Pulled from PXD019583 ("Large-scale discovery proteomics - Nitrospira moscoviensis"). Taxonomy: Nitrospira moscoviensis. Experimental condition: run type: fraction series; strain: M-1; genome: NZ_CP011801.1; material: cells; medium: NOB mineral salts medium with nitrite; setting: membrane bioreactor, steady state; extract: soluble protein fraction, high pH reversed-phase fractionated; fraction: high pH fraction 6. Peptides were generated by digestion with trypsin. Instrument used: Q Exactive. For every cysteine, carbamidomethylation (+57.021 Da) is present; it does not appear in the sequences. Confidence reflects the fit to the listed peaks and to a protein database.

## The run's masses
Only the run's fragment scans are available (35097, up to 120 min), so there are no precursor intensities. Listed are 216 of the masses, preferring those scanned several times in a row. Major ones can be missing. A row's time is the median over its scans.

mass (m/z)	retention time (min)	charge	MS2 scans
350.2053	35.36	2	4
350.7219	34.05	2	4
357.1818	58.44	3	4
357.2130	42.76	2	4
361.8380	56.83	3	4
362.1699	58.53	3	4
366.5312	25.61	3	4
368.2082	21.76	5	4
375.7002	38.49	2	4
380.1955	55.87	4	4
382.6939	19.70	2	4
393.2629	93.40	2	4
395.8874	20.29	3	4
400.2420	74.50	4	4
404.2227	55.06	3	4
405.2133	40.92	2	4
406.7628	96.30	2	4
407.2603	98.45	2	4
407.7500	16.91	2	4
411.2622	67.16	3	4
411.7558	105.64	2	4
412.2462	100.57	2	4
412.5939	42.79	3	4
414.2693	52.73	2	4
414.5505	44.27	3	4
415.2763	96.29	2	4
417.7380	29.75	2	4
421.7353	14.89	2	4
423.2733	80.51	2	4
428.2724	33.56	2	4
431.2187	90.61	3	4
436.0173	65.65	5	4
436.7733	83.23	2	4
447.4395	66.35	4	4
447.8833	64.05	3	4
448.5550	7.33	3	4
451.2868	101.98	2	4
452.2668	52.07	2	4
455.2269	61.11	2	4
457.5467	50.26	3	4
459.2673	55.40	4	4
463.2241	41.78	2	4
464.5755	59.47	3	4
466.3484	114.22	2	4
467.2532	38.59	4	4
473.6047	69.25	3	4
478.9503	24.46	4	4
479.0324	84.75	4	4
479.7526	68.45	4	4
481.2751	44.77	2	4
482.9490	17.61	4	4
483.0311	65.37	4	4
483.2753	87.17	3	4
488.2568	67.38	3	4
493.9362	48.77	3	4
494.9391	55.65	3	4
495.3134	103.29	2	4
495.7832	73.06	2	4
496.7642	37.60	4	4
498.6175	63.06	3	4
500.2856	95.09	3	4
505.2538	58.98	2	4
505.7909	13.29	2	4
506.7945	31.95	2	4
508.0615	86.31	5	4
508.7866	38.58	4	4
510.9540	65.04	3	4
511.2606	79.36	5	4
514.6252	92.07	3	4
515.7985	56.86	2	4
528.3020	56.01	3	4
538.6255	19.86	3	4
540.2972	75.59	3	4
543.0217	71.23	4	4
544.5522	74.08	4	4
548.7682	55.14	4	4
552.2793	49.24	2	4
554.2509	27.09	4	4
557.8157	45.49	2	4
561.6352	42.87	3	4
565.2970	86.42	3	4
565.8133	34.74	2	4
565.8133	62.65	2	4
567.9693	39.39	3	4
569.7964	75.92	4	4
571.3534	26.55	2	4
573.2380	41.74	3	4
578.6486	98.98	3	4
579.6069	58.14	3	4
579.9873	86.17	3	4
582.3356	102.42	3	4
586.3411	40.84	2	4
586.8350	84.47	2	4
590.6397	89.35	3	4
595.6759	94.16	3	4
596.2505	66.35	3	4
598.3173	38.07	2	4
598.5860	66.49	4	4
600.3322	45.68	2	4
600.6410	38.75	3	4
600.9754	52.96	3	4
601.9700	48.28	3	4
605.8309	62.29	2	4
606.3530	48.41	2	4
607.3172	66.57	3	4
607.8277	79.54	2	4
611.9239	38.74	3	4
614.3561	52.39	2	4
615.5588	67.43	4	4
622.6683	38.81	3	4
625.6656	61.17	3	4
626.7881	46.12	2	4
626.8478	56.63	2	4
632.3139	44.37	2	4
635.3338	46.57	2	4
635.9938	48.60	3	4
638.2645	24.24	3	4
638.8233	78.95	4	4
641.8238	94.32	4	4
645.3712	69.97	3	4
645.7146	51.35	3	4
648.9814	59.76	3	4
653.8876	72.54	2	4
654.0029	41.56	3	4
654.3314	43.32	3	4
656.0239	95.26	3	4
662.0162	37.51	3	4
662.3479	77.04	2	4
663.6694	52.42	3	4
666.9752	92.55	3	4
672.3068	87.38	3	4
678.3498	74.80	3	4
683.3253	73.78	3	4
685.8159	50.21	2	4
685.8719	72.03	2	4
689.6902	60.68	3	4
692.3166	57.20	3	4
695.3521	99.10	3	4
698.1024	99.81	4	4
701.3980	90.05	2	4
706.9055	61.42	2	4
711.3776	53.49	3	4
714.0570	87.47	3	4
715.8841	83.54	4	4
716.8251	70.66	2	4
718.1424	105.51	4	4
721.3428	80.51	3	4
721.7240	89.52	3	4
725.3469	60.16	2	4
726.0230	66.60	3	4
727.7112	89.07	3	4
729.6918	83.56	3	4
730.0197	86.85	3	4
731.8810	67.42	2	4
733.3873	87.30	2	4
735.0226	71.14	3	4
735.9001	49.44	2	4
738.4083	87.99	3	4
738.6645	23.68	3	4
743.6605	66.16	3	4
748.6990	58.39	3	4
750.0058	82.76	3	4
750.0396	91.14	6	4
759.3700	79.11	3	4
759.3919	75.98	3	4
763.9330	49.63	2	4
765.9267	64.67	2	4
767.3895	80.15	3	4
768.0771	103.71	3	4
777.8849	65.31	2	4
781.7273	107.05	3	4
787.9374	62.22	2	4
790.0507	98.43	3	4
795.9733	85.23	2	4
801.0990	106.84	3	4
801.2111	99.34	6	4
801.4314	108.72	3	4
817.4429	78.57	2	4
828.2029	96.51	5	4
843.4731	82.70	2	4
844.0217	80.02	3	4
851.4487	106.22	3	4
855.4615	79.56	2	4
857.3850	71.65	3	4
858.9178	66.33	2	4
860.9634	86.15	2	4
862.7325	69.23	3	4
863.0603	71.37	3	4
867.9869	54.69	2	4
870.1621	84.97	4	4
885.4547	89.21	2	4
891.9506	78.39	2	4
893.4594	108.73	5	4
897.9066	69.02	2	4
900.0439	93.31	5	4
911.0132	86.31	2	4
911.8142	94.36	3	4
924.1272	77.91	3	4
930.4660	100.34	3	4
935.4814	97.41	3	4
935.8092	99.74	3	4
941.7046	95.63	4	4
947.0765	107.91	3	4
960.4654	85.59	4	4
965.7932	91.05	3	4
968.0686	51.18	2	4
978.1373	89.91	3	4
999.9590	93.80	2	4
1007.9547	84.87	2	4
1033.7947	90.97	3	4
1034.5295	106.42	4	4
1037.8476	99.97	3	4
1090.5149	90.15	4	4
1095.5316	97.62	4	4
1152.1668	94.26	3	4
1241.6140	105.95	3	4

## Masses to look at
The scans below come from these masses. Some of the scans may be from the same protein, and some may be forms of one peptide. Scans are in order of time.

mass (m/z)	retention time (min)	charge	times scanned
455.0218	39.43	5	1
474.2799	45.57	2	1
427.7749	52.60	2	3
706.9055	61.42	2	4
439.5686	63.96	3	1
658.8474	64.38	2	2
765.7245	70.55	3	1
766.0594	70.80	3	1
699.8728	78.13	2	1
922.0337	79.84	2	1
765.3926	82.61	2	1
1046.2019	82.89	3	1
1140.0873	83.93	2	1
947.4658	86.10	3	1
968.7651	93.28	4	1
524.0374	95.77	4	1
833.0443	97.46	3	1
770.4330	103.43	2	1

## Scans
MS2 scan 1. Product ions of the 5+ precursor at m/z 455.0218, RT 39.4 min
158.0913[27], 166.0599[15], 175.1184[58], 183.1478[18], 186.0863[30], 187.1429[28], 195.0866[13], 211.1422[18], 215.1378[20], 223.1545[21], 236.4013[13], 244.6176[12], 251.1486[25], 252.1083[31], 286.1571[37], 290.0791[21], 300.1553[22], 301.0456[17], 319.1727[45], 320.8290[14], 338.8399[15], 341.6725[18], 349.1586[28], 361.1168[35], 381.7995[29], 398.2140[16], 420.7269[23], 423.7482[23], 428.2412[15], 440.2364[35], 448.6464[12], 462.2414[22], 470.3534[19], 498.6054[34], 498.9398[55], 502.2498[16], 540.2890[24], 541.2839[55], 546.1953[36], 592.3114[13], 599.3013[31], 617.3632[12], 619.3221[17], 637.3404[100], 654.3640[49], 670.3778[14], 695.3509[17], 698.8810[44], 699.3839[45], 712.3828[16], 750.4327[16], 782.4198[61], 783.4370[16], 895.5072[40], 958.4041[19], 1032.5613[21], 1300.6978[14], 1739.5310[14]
Putative peptide: NACEAMTPGGHLHIQITQHR [0.99]
Source protein: histidine kinase (NITMOv2_0569, A0A0K2G7U8)
Labelled peaks:
175.12	y1 +R
440.24	y3 +QH
541.28	y4 +T
654.36	y5 +I
782.42	y6 +Q
895.51	y7 +I
1032.56	y8 +H
428.24	y10^3+ +HL
670.38	y11^2+ +G
698.88	y12^2+ +G
498.61	y13^3+ +P
186.09	b2 +NA
546.20	b5 +CEA
637.34	y5-NH3
319.17	y5-NH3^2+
158.09	a2
187.14	int. IT-CO
195.09	int. GH
215.14	int. IT
223.15	int. HL-CO
251.15	int. HL
252.11	int. GGH
290.08	int. CE
349.16	int. PGGH
361.12	int. ACE
462.24	int. PGGHL
599.30	int. PGGHLH
498.94	y13^3+ isotope
699.38	y12^2+ isotope

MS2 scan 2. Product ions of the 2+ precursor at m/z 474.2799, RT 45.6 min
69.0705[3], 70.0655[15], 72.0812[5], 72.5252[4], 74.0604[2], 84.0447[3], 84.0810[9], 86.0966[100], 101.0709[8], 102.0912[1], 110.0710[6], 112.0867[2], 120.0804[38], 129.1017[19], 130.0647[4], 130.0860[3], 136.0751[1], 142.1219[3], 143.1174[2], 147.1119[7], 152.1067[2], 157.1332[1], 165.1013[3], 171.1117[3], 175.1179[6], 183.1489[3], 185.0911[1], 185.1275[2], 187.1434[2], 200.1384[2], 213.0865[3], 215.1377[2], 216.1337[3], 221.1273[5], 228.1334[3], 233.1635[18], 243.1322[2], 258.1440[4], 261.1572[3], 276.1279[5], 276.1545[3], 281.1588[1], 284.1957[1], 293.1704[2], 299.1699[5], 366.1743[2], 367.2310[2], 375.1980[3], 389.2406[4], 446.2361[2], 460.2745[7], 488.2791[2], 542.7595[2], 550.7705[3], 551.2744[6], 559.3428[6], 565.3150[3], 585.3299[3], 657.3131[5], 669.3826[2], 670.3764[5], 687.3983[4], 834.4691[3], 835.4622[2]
Putative peptide: IFQVALEK [0.99]
Source protein: Haloacid dehalogenase, subfamily IA (NITMOv2_2468, A0A0K2GD49)
Labelled peaks:
147.11	y1 +K
276.15	y2 +E
389.24	y3 +L
460.27	y4 +A
559.34	y5 +V
687.40	y6 +Q
834.47	y7 +F
261.16	b2 +IF
488.28	b4 +QV
129.10	y1-H2O
130.09	y1-NH3
258.14	y2-H2O
669.38	y6-H2O
670.38	y6-NH3
233.16	a2
143.12	int. VA-CO
157.13	int. AL-CO
171.11	int. VA
185.13	int. AL
200.14	int. QV-CO
215.14	int. LE-CO
228.13	int. QV
243.13	int. LE
284.20	int. VAL
299.17	int. QVA
375.20	int. FQV
446.24	int. FQVA
72.08	imm(V)
84.04	imm(E-H2O)
84.08	imm(K-NH3)
86.10	imm(L/I)
101.07	imm(Q)
120.08	imm(F)

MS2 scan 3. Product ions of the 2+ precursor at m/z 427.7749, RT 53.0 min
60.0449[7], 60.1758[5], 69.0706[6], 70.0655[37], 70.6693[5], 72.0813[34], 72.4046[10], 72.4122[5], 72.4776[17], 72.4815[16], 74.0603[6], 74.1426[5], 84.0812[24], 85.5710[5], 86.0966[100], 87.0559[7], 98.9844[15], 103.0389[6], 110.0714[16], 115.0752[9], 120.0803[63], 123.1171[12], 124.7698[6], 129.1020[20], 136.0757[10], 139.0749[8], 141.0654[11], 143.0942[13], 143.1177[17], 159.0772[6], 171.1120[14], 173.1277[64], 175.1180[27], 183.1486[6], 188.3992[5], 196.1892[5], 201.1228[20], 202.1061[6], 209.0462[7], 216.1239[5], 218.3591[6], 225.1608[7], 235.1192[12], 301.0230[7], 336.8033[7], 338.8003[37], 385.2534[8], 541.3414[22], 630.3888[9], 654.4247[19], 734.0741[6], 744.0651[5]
Putative peptide: SLLGVPLR [0.95]
Source protein: histidine kinase (NITMOv2_0569, A0A0K2G7U8)
Labelled peaks:
175.12	y1 +R
385.25	y3 +PL
541.34	y5 +GV
654.42	y6 +L
201.12	b2 +SL
60.04	a1
173.13	a2
143.12	int. LG-CO
171.11	int. LG
70.07	imm(P)
72.08	imm(V)
86.10	imm(L/I)

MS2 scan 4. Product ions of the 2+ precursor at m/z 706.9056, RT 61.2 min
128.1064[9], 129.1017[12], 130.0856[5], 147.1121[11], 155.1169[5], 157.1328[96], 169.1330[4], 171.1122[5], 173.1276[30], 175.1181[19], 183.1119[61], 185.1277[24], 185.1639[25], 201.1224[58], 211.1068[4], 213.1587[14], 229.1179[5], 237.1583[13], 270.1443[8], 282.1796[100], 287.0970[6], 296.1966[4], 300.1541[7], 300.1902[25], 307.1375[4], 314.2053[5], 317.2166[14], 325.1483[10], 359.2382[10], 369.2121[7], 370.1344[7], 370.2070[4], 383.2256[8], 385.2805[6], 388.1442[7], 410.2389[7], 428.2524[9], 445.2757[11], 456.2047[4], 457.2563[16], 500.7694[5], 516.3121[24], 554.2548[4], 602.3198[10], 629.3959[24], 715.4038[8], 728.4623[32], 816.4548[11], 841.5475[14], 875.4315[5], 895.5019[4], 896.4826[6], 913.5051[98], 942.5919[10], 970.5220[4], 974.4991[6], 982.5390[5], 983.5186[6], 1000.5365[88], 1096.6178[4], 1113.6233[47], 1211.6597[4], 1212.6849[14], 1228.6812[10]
Putative peptide: VTVISPTLNEALR [0.99]
Source protein: precorrin-2 dehydrogenase (NITMOv2_1745, A0A0K2GB39)
Labelled peaks:
175.12	y1 +R
359.24	y3 +AL
602.32	y5 +NE
715.40	y6 +L
816.45	y7 +T
913.51	y8 +P
457.26	y8^2+
1000.54	y9 +S
500.77	y9^2+
1113.62	y10 +I
1212.68	y11 +V
201.12	b2 +VT
300.19	b3 +V
895.50	y8-H2O
896.48	y8-NH3
983.52	y9-NH3
183.11	b2-H2O
282.18	b3-H2O
173.13	a2
157.13	int. AL-CO
185.13	int. AL
185.16	int. VI-CO
213.16	int. VI
296.20	int. TVI-H2O
314.21	int. TVI

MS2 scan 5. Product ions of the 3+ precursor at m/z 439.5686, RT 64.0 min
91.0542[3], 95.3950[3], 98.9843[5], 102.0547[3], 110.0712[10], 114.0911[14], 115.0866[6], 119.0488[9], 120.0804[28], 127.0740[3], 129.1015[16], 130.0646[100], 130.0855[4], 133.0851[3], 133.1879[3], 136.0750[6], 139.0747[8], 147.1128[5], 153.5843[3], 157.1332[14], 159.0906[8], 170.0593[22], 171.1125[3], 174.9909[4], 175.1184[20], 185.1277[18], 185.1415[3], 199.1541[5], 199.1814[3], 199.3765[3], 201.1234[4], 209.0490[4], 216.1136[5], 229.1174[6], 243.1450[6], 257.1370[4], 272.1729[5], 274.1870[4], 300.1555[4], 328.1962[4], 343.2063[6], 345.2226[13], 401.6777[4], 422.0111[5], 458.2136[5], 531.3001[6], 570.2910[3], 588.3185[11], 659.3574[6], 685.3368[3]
Putative peptide: LALDSSAAGWAVR [0.99]
Source protein: histidine kinase (NITMOv2_0569, A0A0K2G7U8)
Labelled peaks:
175.12	y1 +R
274.19	y2 +V
345.22	y3 +A
531.30	y4 +W
588.32	y5 +G
659.36	y6 +A
185.13	b2 +LA
328.20	y3-NH3
157.13	a2
300.16	int. ALD
159.09	imm(W)

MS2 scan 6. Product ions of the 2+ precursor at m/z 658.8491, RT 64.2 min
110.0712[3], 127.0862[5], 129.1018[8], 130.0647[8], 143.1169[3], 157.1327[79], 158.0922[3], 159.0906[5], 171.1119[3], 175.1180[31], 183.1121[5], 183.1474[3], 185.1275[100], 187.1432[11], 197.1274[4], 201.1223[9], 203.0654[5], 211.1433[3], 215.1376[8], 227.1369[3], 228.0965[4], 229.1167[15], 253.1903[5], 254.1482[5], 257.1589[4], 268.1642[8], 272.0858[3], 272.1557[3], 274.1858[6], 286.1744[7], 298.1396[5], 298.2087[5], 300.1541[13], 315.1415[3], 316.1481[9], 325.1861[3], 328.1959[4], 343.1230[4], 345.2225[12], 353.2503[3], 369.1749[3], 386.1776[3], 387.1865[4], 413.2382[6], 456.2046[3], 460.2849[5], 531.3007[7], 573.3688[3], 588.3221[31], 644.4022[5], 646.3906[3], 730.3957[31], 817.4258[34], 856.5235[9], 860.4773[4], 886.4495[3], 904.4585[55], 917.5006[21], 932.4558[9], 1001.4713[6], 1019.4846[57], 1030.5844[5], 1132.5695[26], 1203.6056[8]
The same neutral mass as scan 5, at another charge and at about the same time. Shared peaks include scan 5's b2, y1, y2, y3, y4 and y5.
Putative peptide: LALDSSAAGWAVR [0.99]
Source protein: histidine kinase (NITMOv2_0569, A0A0K2G7U8)
Labelled peaks:
175.12	y1 +R
274.19	y2 +V
345.22	y3 +A
531.30	y4 +W
588.32	y5 +G
730.40	y7 +AA
817.43	y8 +S
904.46	y9 +S
1019.48	y10 +D
1132.57	y11 +L
1203.61	y12 +A
185.13	b2 +LA
298.21	b3 +L
413.24	b4 +D
158.09	y1-NH3
257.16	y2-NH3
328.20	y3-NH3
886.45	y9-H2O
1001.47	y10-H2O
157.13	a2
143.12	int. AV-CO
171.11	int. AV
201.12	int. LD-CO
203.07	int. DS
229.12	int. LD
298.14	int. LDS-H2O
300.15	int. ALD
315.14	int. AGW
316.15	int. LDS
386.18	int. AAGW
387.19	int. ALDS
159.09	imm(W)

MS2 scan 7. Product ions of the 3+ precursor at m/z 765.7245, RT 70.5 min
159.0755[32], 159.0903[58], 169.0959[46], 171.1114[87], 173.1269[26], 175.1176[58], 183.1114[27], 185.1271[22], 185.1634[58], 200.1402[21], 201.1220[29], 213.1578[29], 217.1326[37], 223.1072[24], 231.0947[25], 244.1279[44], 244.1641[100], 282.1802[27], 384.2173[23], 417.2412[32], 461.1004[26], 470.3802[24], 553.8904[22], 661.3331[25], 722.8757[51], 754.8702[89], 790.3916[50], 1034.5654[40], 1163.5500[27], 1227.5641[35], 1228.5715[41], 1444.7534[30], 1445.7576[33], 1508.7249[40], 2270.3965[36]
Putative peptide: VAISTSGVAPALSGFM(ox)KEDLER picked at isotope +1 [0.90]
Source protein: precorrin-2 dehydrogenase (NITMOv2_1745, A0A0K2GB39)
Labelled peaks:
175.12	y1 +R
417.24	y3 +LE
1227.56	y10
1508.72	y13 +PAL
754.87	y13^2+
790.39	y14^2+ +A
171.11	b2 +VA
244.13	int. SGV
282.18	int. PAL
1228.57	y10 isotope

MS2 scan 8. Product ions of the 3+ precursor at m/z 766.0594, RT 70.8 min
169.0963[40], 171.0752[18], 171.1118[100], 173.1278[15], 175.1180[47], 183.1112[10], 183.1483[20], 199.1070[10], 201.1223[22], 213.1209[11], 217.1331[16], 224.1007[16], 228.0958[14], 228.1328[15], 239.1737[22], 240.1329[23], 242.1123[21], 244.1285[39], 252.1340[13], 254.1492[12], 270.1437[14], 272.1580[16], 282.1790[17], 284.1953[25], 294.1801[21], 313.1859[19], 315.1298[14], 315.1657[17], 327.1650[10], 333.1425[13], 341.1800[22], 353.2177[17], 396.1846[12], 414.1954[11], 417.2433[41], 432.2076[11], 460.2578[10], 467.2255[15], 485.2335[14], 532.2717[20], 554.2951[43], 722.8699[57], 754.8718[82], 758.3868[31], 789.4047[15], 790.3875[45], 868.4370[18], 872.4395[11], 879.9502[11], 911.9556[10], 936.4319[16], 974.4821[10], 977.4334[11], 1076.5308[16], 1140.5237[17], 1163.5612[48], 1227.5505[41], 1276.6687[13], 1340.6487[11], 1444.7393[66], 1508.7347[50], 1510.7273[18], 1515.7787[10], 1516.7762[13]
Putative peptide: VAISTSGVAPALSGFM(ox)KEDLER picked at isotope +2 [0.99]
Source protein: precorrin-2 dehydrogenase (NITMOv2_1745, A0A0K2GB39)
Labelled peaks:
175.12	y1 +R
417.24	y3 +LE
532.27	y4 +D
789.40	y6 +KE
936.43	y7 +M(ox)
1140.52	y9 +GF
1227.55	y10 +S
1340.65	y11 +L
1508.73	y13 +PA
754.87	y13^2+
790.39	y14^2+ +A
868.44	y16^2+ +GV
911.96	y17^2+ +S
171.11	b2 +VA
284.20	b3 +I
872.44	y7-CH4SO
1076.53	y9-CH4SO
1163.56	y10-CH4SO
1444.74	y13-CH4SO
722.87	y13-CH4SO^2+
1515.78	y14-CH4SO
758.39	y14-CH4SO^2+
879.95	y17-CH4SO^2+
353.22	b4-H2O
228.13	int. GVA
240.13	int. APA
244.13	int. SGV
254.15	int. AIS-H2O
272.16	int. AIS
282.18	int. PAL
315.17	int. SGVA
1516.78	y14-CH4SO isotope

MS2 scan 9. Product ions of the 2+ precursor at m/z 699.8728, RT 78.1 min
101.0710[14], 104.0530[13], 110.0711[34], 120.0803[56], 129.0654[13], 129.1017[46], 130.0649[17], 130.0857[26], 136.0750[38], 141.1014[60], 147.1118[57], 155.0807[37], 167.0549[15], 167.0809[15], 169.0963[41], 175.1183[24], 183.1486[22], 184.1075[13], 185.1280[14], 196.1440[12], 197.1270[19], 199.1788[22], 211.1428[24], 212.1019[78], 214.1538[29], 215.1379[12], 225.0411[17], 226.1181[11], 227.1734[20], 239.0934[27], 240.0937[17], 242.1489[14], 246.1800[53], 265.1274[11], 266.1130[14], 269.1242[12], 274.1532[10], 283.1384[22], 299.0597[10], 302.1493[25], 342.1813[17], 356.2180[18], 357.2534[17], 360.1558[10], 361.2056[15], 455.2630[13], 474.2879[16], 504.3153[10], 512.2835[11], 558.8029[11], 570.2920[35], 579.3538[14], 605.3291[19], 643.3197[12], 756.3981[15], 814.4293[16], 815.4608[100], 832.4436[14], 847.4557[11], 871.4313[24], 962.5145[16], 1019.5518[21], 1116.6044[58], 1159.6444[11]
Putative peptide: APNPGFPLMLDVK [0.99]
Source protein: precorrin-2 dehydrogenase (NITMOv2_1745, A0A0K2GB39)
Labelled peaks:
147.11	y1 +K
246.18	y2 +V
361.21	y3 +D
474.29	y4 +L
605.33	y5 +M
815.46	y7 +PL
1019.55	y9 +GF
1116.60	y10 +P
558.80	y10^2+
169.10	b2 +AP
283.14	b3 +N
129.10	y1-H2O
130.09	y1-NH3
265.13	b3-H2O
266.11	b3-NH3
141.10	a2
269.12	int. NPG
302.15	int. PGF
342.18	int. PLM
360.16	int. MLD
455.26	int. PLML
512.28	int. PGFPL
570.29	int. PLMLD
643.32	int. PGFPLM
104.05	imm(M)
120.08	imm(F)

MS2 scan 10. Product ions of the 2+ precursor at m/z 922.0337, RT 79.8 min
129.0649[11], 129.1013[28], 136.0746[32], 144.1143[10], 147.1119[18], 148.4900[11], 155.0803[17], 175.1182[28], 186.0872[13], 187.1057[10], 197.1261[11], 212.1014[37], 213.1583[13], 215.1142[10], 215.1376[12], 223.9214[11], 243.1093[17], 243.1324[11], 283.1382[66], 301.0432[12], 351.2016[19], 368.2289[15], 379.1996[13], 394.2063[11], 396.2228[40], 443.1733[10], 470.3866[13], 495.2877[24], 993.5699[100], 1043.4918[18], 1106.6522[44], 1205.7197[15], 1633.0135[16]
Putative peptide: EIPNALVLPPQAIVSGPK [0.90]
Source protein: Putative Membrane-fusion protein of multidrug efflux transporter (NITMOv2_1476, A0A0K2GAD8)
Labelled peaks:
147.11	y1 +K
993.57	y10
1106.65	y11 +L
1205.72	y12 +V
243.13	b2 +EI
129.10	y1-H2O
215.14	a2
283.14	int. PNA
394.21	int. PPQA
396.22	int. IPNA
495.29	int. PNALV

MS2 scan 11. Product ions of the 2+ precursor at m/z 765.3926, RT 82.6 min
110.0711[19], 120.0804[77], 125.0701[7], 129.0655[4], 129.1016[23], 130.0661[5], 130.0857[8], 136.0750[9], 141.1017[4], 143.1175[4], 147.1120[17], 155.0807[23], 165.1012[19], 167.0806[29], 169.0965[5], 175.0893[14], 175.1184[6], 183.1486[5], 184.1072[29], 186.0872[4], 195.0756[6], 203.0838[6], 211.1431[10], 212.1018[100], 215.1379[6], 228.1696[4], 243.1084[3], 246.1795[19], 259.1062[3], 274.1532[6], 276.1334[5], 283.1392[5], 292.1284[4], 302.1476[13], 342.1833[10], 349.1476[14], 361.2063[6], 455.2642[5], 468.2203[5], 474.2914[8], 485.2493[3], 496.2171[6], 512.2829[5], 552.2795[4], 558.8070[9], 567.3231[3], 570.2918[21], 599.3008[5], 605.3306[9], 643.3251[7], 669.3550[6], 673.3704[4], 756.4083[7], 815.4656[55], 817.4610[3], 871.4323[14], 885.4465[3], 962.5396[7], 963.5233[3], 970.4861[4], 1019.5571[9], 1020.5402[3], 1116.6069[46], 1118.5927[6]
Compared with scan 9, this peptide measures about 131.04 Da heavier. Shared peaks include scan 9's y2, y3, y4, y5, y7, y9, y10 and y10^2+.
Putative peptide: MAPNPGFPLMLDVK [0.99]
Source protein: precorrin-2 dehydrogenase (NITMOv2_1745, A0A0K2GB39)
Labelled peaks:
147.11	y1 +K
246.18	y2 +V
361.21	y3 +D
474.29	y4 +L
605.33	y5 +M
815.47	y7 +PL
962.54	y8 +F
1019.56	y9 +G
1116.61	y10 +P
558.81	y10^2+
203.08	b2 +MA
129.10	y1-H2O
130.09	y1-NH3
228.17	y2-H2O
175.09	a2
283.14	int. APN
302.15	int. PGF
342.18	int. PLM
455.26	int. PLML
512.28	int. PGFPL
570.29	int. PLMLD
643.33	int. PGFPLM
120.08	imm(F)

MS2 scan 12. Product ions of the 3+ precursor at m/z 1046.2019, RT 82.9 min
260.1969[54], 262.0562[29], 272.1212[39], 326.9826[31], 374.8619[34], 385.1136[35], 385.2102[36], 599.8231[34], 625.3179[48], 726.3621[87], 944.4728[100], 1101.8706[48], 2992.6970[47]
Putative peptide: LLN(deam)GVIHSKPDQIDQYQQIAFTSYDLK picked at isotope +1 [0.45]
Source protein: Putative Permease, YjgP/YjgQ family (NITMOv2_1859, A0A0K2GBN2), if the peptide is right
Labelled peaks:
260.20	y2 +LK
625.32	y5 +SYD
726.36	y6 +T
944.47	y8 +AF
385.21	int. LN(deam)GV

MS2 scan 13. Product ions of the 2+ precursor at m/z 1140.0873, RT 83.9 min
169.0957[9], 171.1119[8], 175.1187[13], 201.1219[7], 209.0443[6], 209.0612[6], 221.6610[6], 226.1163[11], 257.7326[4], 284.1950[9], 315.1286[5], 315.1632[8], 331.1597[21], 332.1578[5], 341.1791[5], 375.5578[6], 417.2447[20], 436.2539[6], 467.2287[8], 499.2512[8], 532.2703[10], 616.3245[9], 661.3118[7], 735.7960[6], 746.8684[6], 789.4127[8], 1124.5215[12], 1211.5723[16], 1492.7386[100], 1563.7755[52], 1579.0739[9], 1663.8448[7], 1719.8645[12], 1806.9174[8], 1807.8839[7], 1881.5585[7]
Putative peptide: VAISTSGVAPALSGFMKEDLER picked at isotope +1 [0.99]
Source protein: precorrin-2 dehydrogenase (NITMOv2_1745, A0A0K2GB39)
Labelled peaks:
175.12	y1 +R
417.24	y3 +LE
532.27	y4 +D
661.31	y5 +E
789.41	y6 +K
1124.52	y9 +GFM
1211.57	y10 +S
1492.74	y13 +PAL
746.87	y13^2+
1563.78	y14 +A
1719.86	y16 +GV
1806.92	y17 +S
171.11	b2 +VA
284.20	b3 +I
616.32	b7
169.10	int. AP
201.12	int. IS
315.16	int. SGVA

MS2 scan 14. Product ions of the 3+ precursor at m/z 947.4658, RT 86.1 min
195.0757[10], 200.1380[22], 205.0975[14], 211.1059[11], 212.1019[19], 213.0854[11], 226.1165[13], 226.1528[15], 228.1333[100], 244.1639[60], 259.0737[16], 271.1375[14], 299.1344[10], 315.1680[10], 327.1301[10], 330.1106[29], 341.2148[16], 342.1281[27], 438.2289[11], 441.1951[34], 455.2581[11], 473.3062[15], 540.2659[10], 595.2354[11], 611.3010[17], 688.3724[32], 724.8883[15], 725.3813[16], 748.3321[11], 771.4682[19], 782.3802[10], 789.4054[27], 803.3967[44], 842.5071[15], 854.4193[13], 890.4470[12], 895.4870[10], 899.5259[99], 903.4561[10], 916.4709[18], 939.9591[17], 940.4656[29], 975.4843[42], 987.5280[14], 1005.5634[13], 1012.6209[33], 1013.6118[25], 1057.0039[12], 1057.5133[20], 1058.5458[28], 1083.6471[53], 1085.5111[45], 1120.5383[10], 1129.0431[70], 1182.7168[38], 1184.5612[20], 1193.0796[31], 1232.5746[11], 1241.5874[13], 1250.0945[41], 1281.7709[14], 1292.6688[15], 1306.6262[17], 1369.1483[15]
Putative peptide: LNLNQSGYATAEERPTYEAIMAQLR picked at isotope +1 [0.90]
Source protein: Putative Permease, YjgP/YjgQ family (NITMOv2_1859, A0A0K2GBN2)
Labelled peaks:
1292.67	y11
724.89	y12^2+ +R
789.41	y13^2+ +E
939.96	y16^2+ +TAE
975.48	y17^2+ +A
1057.00	y18^2+ +Y
1085.51	y19^2+ +G
1129.04	y20^2+ +S
1193.08	y21^2+ +Q
1250.09	y22^2+ +N
1306.63	y23^2+ +L
228.13	b2 +LN
341.21	b3 +L
455.26	b4 +N
890.45	b8
1120.54	y20-NH3^2+
1184.56	y21-NH3^2+
1241.59	y22-NH3^2+
211.11	b2-NH3
438.23	b4-NH3
200.14	a2
940.47	y16^2+ isotope
1057.51	y18^2+ isotope

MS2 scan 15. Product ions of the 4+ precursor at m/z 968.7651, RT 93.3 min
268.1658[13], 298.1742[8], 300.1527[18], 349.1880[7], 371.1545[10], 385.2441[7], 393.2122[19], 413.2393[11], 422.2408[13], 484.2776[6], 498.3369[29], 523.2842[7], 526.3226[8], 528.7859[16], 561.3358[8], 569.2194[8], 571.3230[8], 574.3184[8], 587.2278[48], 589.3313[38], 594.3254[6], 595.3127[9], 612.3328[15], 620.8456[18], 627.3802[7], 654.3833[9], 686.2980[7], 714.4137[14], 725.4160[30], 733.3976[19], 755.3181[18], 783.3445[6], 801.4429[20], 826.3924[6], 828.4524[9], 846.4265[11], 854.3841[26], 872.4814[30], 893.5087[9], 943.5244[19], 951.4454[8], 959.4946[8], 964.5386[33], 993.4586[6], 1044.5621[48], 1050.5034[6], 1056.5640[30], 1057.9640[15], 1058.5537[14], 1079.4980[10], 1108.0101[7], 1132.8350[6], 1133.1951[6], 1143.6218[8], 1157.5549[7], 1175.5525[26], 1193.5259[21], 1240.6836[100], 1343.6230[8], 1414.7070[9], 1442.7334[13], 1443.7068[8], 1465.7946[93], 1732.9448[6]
Putative peptide: LADLLQAPAAPPPTPVPASDTDPAVPQPVTAASSEPIIR picked at isotope +1 [0.90]
Source protein: histidine kinase (NITMOv2_0569, A0A0K2G7U8)
Labelled peaks:
498.34	y4
627.38	y5 +E
714.41	y6 +S
801.44	y7 +S
872.48	y8 +A
943.52	y9 +A
1044.56	y10 +T
1143.62	y11 +V
1240.68	y12 +P
620.85	y12^2+
1465.79	y14 +PQ
733.40	y14^2+
1732.94	y17 +PAV
300.15	b3 +LAD
413.24	b4 +L
526.32	b5 +L
654.38	b6 +Q
725.42	b7 +A
893.51	b9 +PA
964.54	b10 +A
612.33	y12-NH3^2+
385.24	a4
268.17	int. VPA
298.17	int. TPV
371.15	int. PASD
393.21	int. PPPT
422.24	int. VPQP
523.28	int. PQPVT
587.23	int. PASDTD
589.33	int. PPPTPV
594.33	int. PQPVTA

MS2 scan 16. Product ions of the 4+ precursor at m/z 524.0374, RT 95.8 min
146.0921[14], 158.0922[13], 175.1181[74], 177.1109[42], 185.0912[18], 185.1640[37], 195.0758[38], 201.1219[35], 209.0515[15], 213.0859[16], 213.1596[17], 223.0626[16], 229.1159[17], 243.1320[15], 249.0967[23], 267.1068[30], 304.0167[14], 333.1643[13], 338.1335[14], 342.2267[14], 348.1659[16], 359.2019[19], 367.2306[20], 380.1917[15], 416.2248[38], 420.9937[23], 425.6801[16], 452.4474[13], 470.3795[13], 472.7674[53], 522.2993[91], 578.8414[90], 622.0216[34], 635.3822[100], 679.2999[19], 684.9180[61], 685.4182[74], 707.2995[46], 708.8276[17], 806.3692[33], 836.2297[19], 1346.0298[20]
Putative peptide: ETDLEHVILVLNTIRGDR [0.90]
Source protein: precorrin-2 dehydrogenase (NITMOv2_1745, A0A0K2GB39)
Labelled peaks:
175.12	y1 +R
359.20	y6^2+
416.22	y7^2+ +N
472.77	y8^2+ +L
522.30	y9^2+ +V
578.84	y10^2+ +L
635.38	y11^2+ +I
684.92	y12^2+ +V
158.09	y1-NH3
243.13	y4-H2O^2+
213.09	b2-H2O
707.30	b6-H2O
806.37	b7-H2O
185.16	int. VI-CO
201.12	int. DL-CO
213.16	int. VI
229.12	int. DL
249.10	int. EH-H2O
267.11	int. EH
380.19	int. LEH
685.42	y12^2+ isotope

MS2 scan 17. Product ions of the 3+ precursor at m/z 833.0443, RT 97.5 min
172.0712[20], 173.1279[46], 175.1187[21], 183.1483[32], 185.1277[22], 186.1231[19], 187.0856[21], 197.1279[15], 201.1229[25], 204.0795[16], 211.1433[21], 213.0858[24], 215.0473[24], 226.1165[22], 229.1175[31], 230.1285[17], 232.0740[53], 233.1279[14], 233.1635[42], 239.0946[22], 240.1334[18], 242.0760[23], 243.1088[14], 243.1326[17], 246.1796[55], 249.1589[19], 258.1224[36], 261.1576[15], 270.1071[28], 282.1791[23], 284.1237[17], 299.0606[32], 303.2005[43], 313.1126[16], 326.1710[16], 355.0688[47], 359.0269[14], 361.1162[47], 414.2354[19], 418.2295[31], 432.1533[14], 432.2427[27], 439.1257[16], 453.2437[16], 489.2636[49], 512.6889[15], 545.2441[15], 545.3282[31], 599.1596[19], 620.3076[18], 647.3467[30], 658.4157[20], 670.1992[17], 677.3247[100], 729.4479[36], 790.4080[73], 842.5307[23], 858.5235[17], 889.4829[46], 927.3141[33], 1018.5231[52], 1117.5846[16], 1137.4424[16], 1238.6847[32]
Putative peptide: AWACCYDPLAGNVEVLGMAGDVK picked at isotope +1 [0.80]; else AWACCYDPLAGN(deam)VEVLGMAGDVK [0.20]
The extra dalton could be deamidation or an isotope peak.
Source protein: histidine kinase (NITMOv2_0569, A0A0K2G7U8)
Labelled peaks, taking the likeliest candidate:
246.18	y2 +VK
418.23	y4 +GD
489.26	y5 +A
620.31	y6 +M
677.32	y7 +G
790.41	y8 +L
889.48	y9 +V
1018.52	y10 +E
1117.58	y11 +V
258.12	b2 +AW
927.31	b7
1137.44	b9 +PL
230.13	a2
243.11	int. AGN
282.18	int. PLA
326.17	int. DPL
439.13	int. CYD
453.24	int. PLAGN
599.16	int. CCYD

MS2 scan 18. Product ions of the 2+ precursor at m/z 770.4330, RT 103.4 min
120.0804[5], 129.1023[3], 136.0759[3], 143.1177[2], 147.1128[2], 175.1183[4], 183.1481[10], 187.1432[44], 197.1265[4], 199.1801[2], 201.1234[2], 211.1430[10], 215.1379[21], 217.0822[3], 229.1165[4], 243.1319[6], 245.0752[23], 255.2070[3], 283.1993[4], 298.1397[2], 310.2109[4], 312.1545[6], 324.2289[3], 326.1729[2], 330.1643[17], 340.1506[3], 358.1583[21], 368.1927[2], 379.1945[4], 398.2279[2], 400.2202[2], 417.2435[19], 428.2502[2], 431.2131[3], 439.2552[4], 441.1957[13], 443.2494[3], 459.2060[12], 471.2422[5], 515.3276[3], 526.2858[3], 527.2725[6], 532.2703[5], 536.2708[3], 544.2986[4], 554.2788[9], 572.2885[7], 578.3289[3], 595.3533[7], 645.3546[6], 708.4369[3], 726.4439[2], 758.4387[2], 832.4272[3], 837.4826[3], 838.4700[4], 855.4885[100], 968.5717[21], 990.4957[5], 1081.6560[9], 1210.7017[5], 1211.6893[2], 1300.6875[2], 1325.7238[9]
Putative peptide: TLDELLPLLDRLE [0.99]
Source protein: Haloacid dehalogenase, subfamily IA (NITMOv2_2468, A0A0K2GD49)
Labelled peaks:
417.24	y3 +RLE
532.27	y4 +D
645.35	y5 +L
758.44	y6 +L
855.49	y7 +P
428.25	y7^2+
968.57	y8 +L
1081.66	y9 +L
1210.70	y10 +E
1325.72	y11 +D
215.14	b2 +TL
330.16	b3 +D
459.21	b4 +E
572.29	b5 +L
243.13	y2-H2O
400.22	y3-NH3
837.48	y7-H2O
838.47	y7-NH3
197.13	b2-H2O
312.15	b3-H2O
441.20	b4-H2O
554.28	b5-H2O
187.14	a2
431.21	a4
544.30	a5
183.15	int. LP-CO
201.12	int. LD-CO
211.14	int. LP
217.08	int. DE-CO
229.12	int. LD
245.08	int. DE
324.23	int. LLP
340.15	int. LDE-H2O
358.16	int. LDE
439.26	int. PLLD
471.24	int. LDEL
595.35	int. PLLDR
708.44	int. PLLDRL

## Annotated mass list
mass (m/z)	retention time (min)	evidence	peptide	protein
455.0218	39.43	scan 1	NACEAMTPGGHLHIQITQHR	histidine kinase (A0A0K2G7U8)
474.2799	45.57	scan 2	IFQVALEK	Haloacid dehalogenase, subfamily IA (A0A0K2GD49)
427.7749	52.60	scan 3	SLLGVPLR	histidine kinase (A0A0K2G7U8)
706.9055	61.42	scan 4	VTVISPTLNEALR	precorrin-2 dehydrogenase (A0A0K2GB39)
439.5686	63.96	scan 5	LALDSSAAGWAVR	histidine kinase (A0A0K2G7U8)
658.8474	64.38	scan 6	LALDSSAAGWAVR	histidine kinase (A0A0K2G7U8)
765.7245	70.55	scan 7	VAISTSGVAPALSGFM(ox)KEDLER picked at isotope +1	precorrin-2 dehydrogenase (A0A0K2GB39)
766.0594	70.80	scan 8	VAISTSGVAPALSGFM(ox)KEDLER picked at isotope +2	precorrin-2 dehydrogenase (A0A0K2GB39)
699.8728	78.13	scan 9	APNPGFPLMLDVK	precorrin-2 dehydrogenase (A0A0K2GB39)
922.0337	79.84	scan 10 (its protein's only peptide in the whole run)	EIPNALVLPPQAIVSGPK	Putative Membrane-fusion protein of multidrug efflux transporter (A0A0K2GAD8) (rests on one peptide)
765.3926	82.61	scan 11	MAPNPGFPLMLDVK	precorrin-2 dehydrogenase (A0A0K2GB39)
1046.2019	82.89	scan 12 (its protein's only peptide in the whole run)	LLN(deam)GVIHSKPDQIDQYQQIAFTSYDLK picked at isotope +1 (only a guess)	Putative Permease, YjgP/YjgQ family (A0A0K2GBN2), if the peptide is right (rests on one peptide)
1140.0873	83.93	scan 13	VAISTSGVAPALSGFMKEDLER picked at isotope +1	precorrin-2 dehydrogenase (A0A0K2GB39)
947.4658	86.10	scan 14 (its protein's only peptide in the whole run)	LNLNQSGYATAEERPTYEAIMAQLR picked at isotope +1	Putative Permease, YjgP/YjgQ family (A0A0K2GBN2) (rests on one peptide)
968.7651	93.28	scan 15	LADLLQAPAAPPPTPVPASDTDPAVPQPVTAASSEPIIR picked at isotope +1	histidine kinase (A0A0K2G7U8)
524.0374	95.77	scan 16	ETDLEHVILVLNTIRGDR	precorrin-2 dehydrogenase (A0A0K2GB39)
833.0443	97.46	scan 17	AWACCYDPLAGNVEVLGMAGDVK picked at isotope +1 (uncertain)	histidine kinase (A0A0K2G7U8)
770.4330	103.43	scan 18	TLDELLPLLDRLE	Haloacid dehalogenase, subfamily IA (A0A0K2GD49)

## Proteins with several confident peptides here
- Scans 1, 3, 5, 6, 15 and 17: 5 peptides of histidine kinase (NITMOv2_0569, A0A0K2G7U8). These scans cover residues 117-124, 225-247, 263-275, 346-384 and 514-533 of its 627 residues.
- Scans 2 and 18: 2 peptides of Haloacid dehalogenase, subfamily IA (NITMOv2_2468, A0A0K2GD49). These scans cover residues 173-180 and 228-240 of its 240 residues.
- Scans 4, 7, 8, 9, 11, 13 and 16: 5 peptides of precorrin-2 dehydrogenase (NITMOv2_1745, A0A0K2GB39). These scans cover residues 1-14, 41-53, 70-87 and 128-149 of its 217 residues.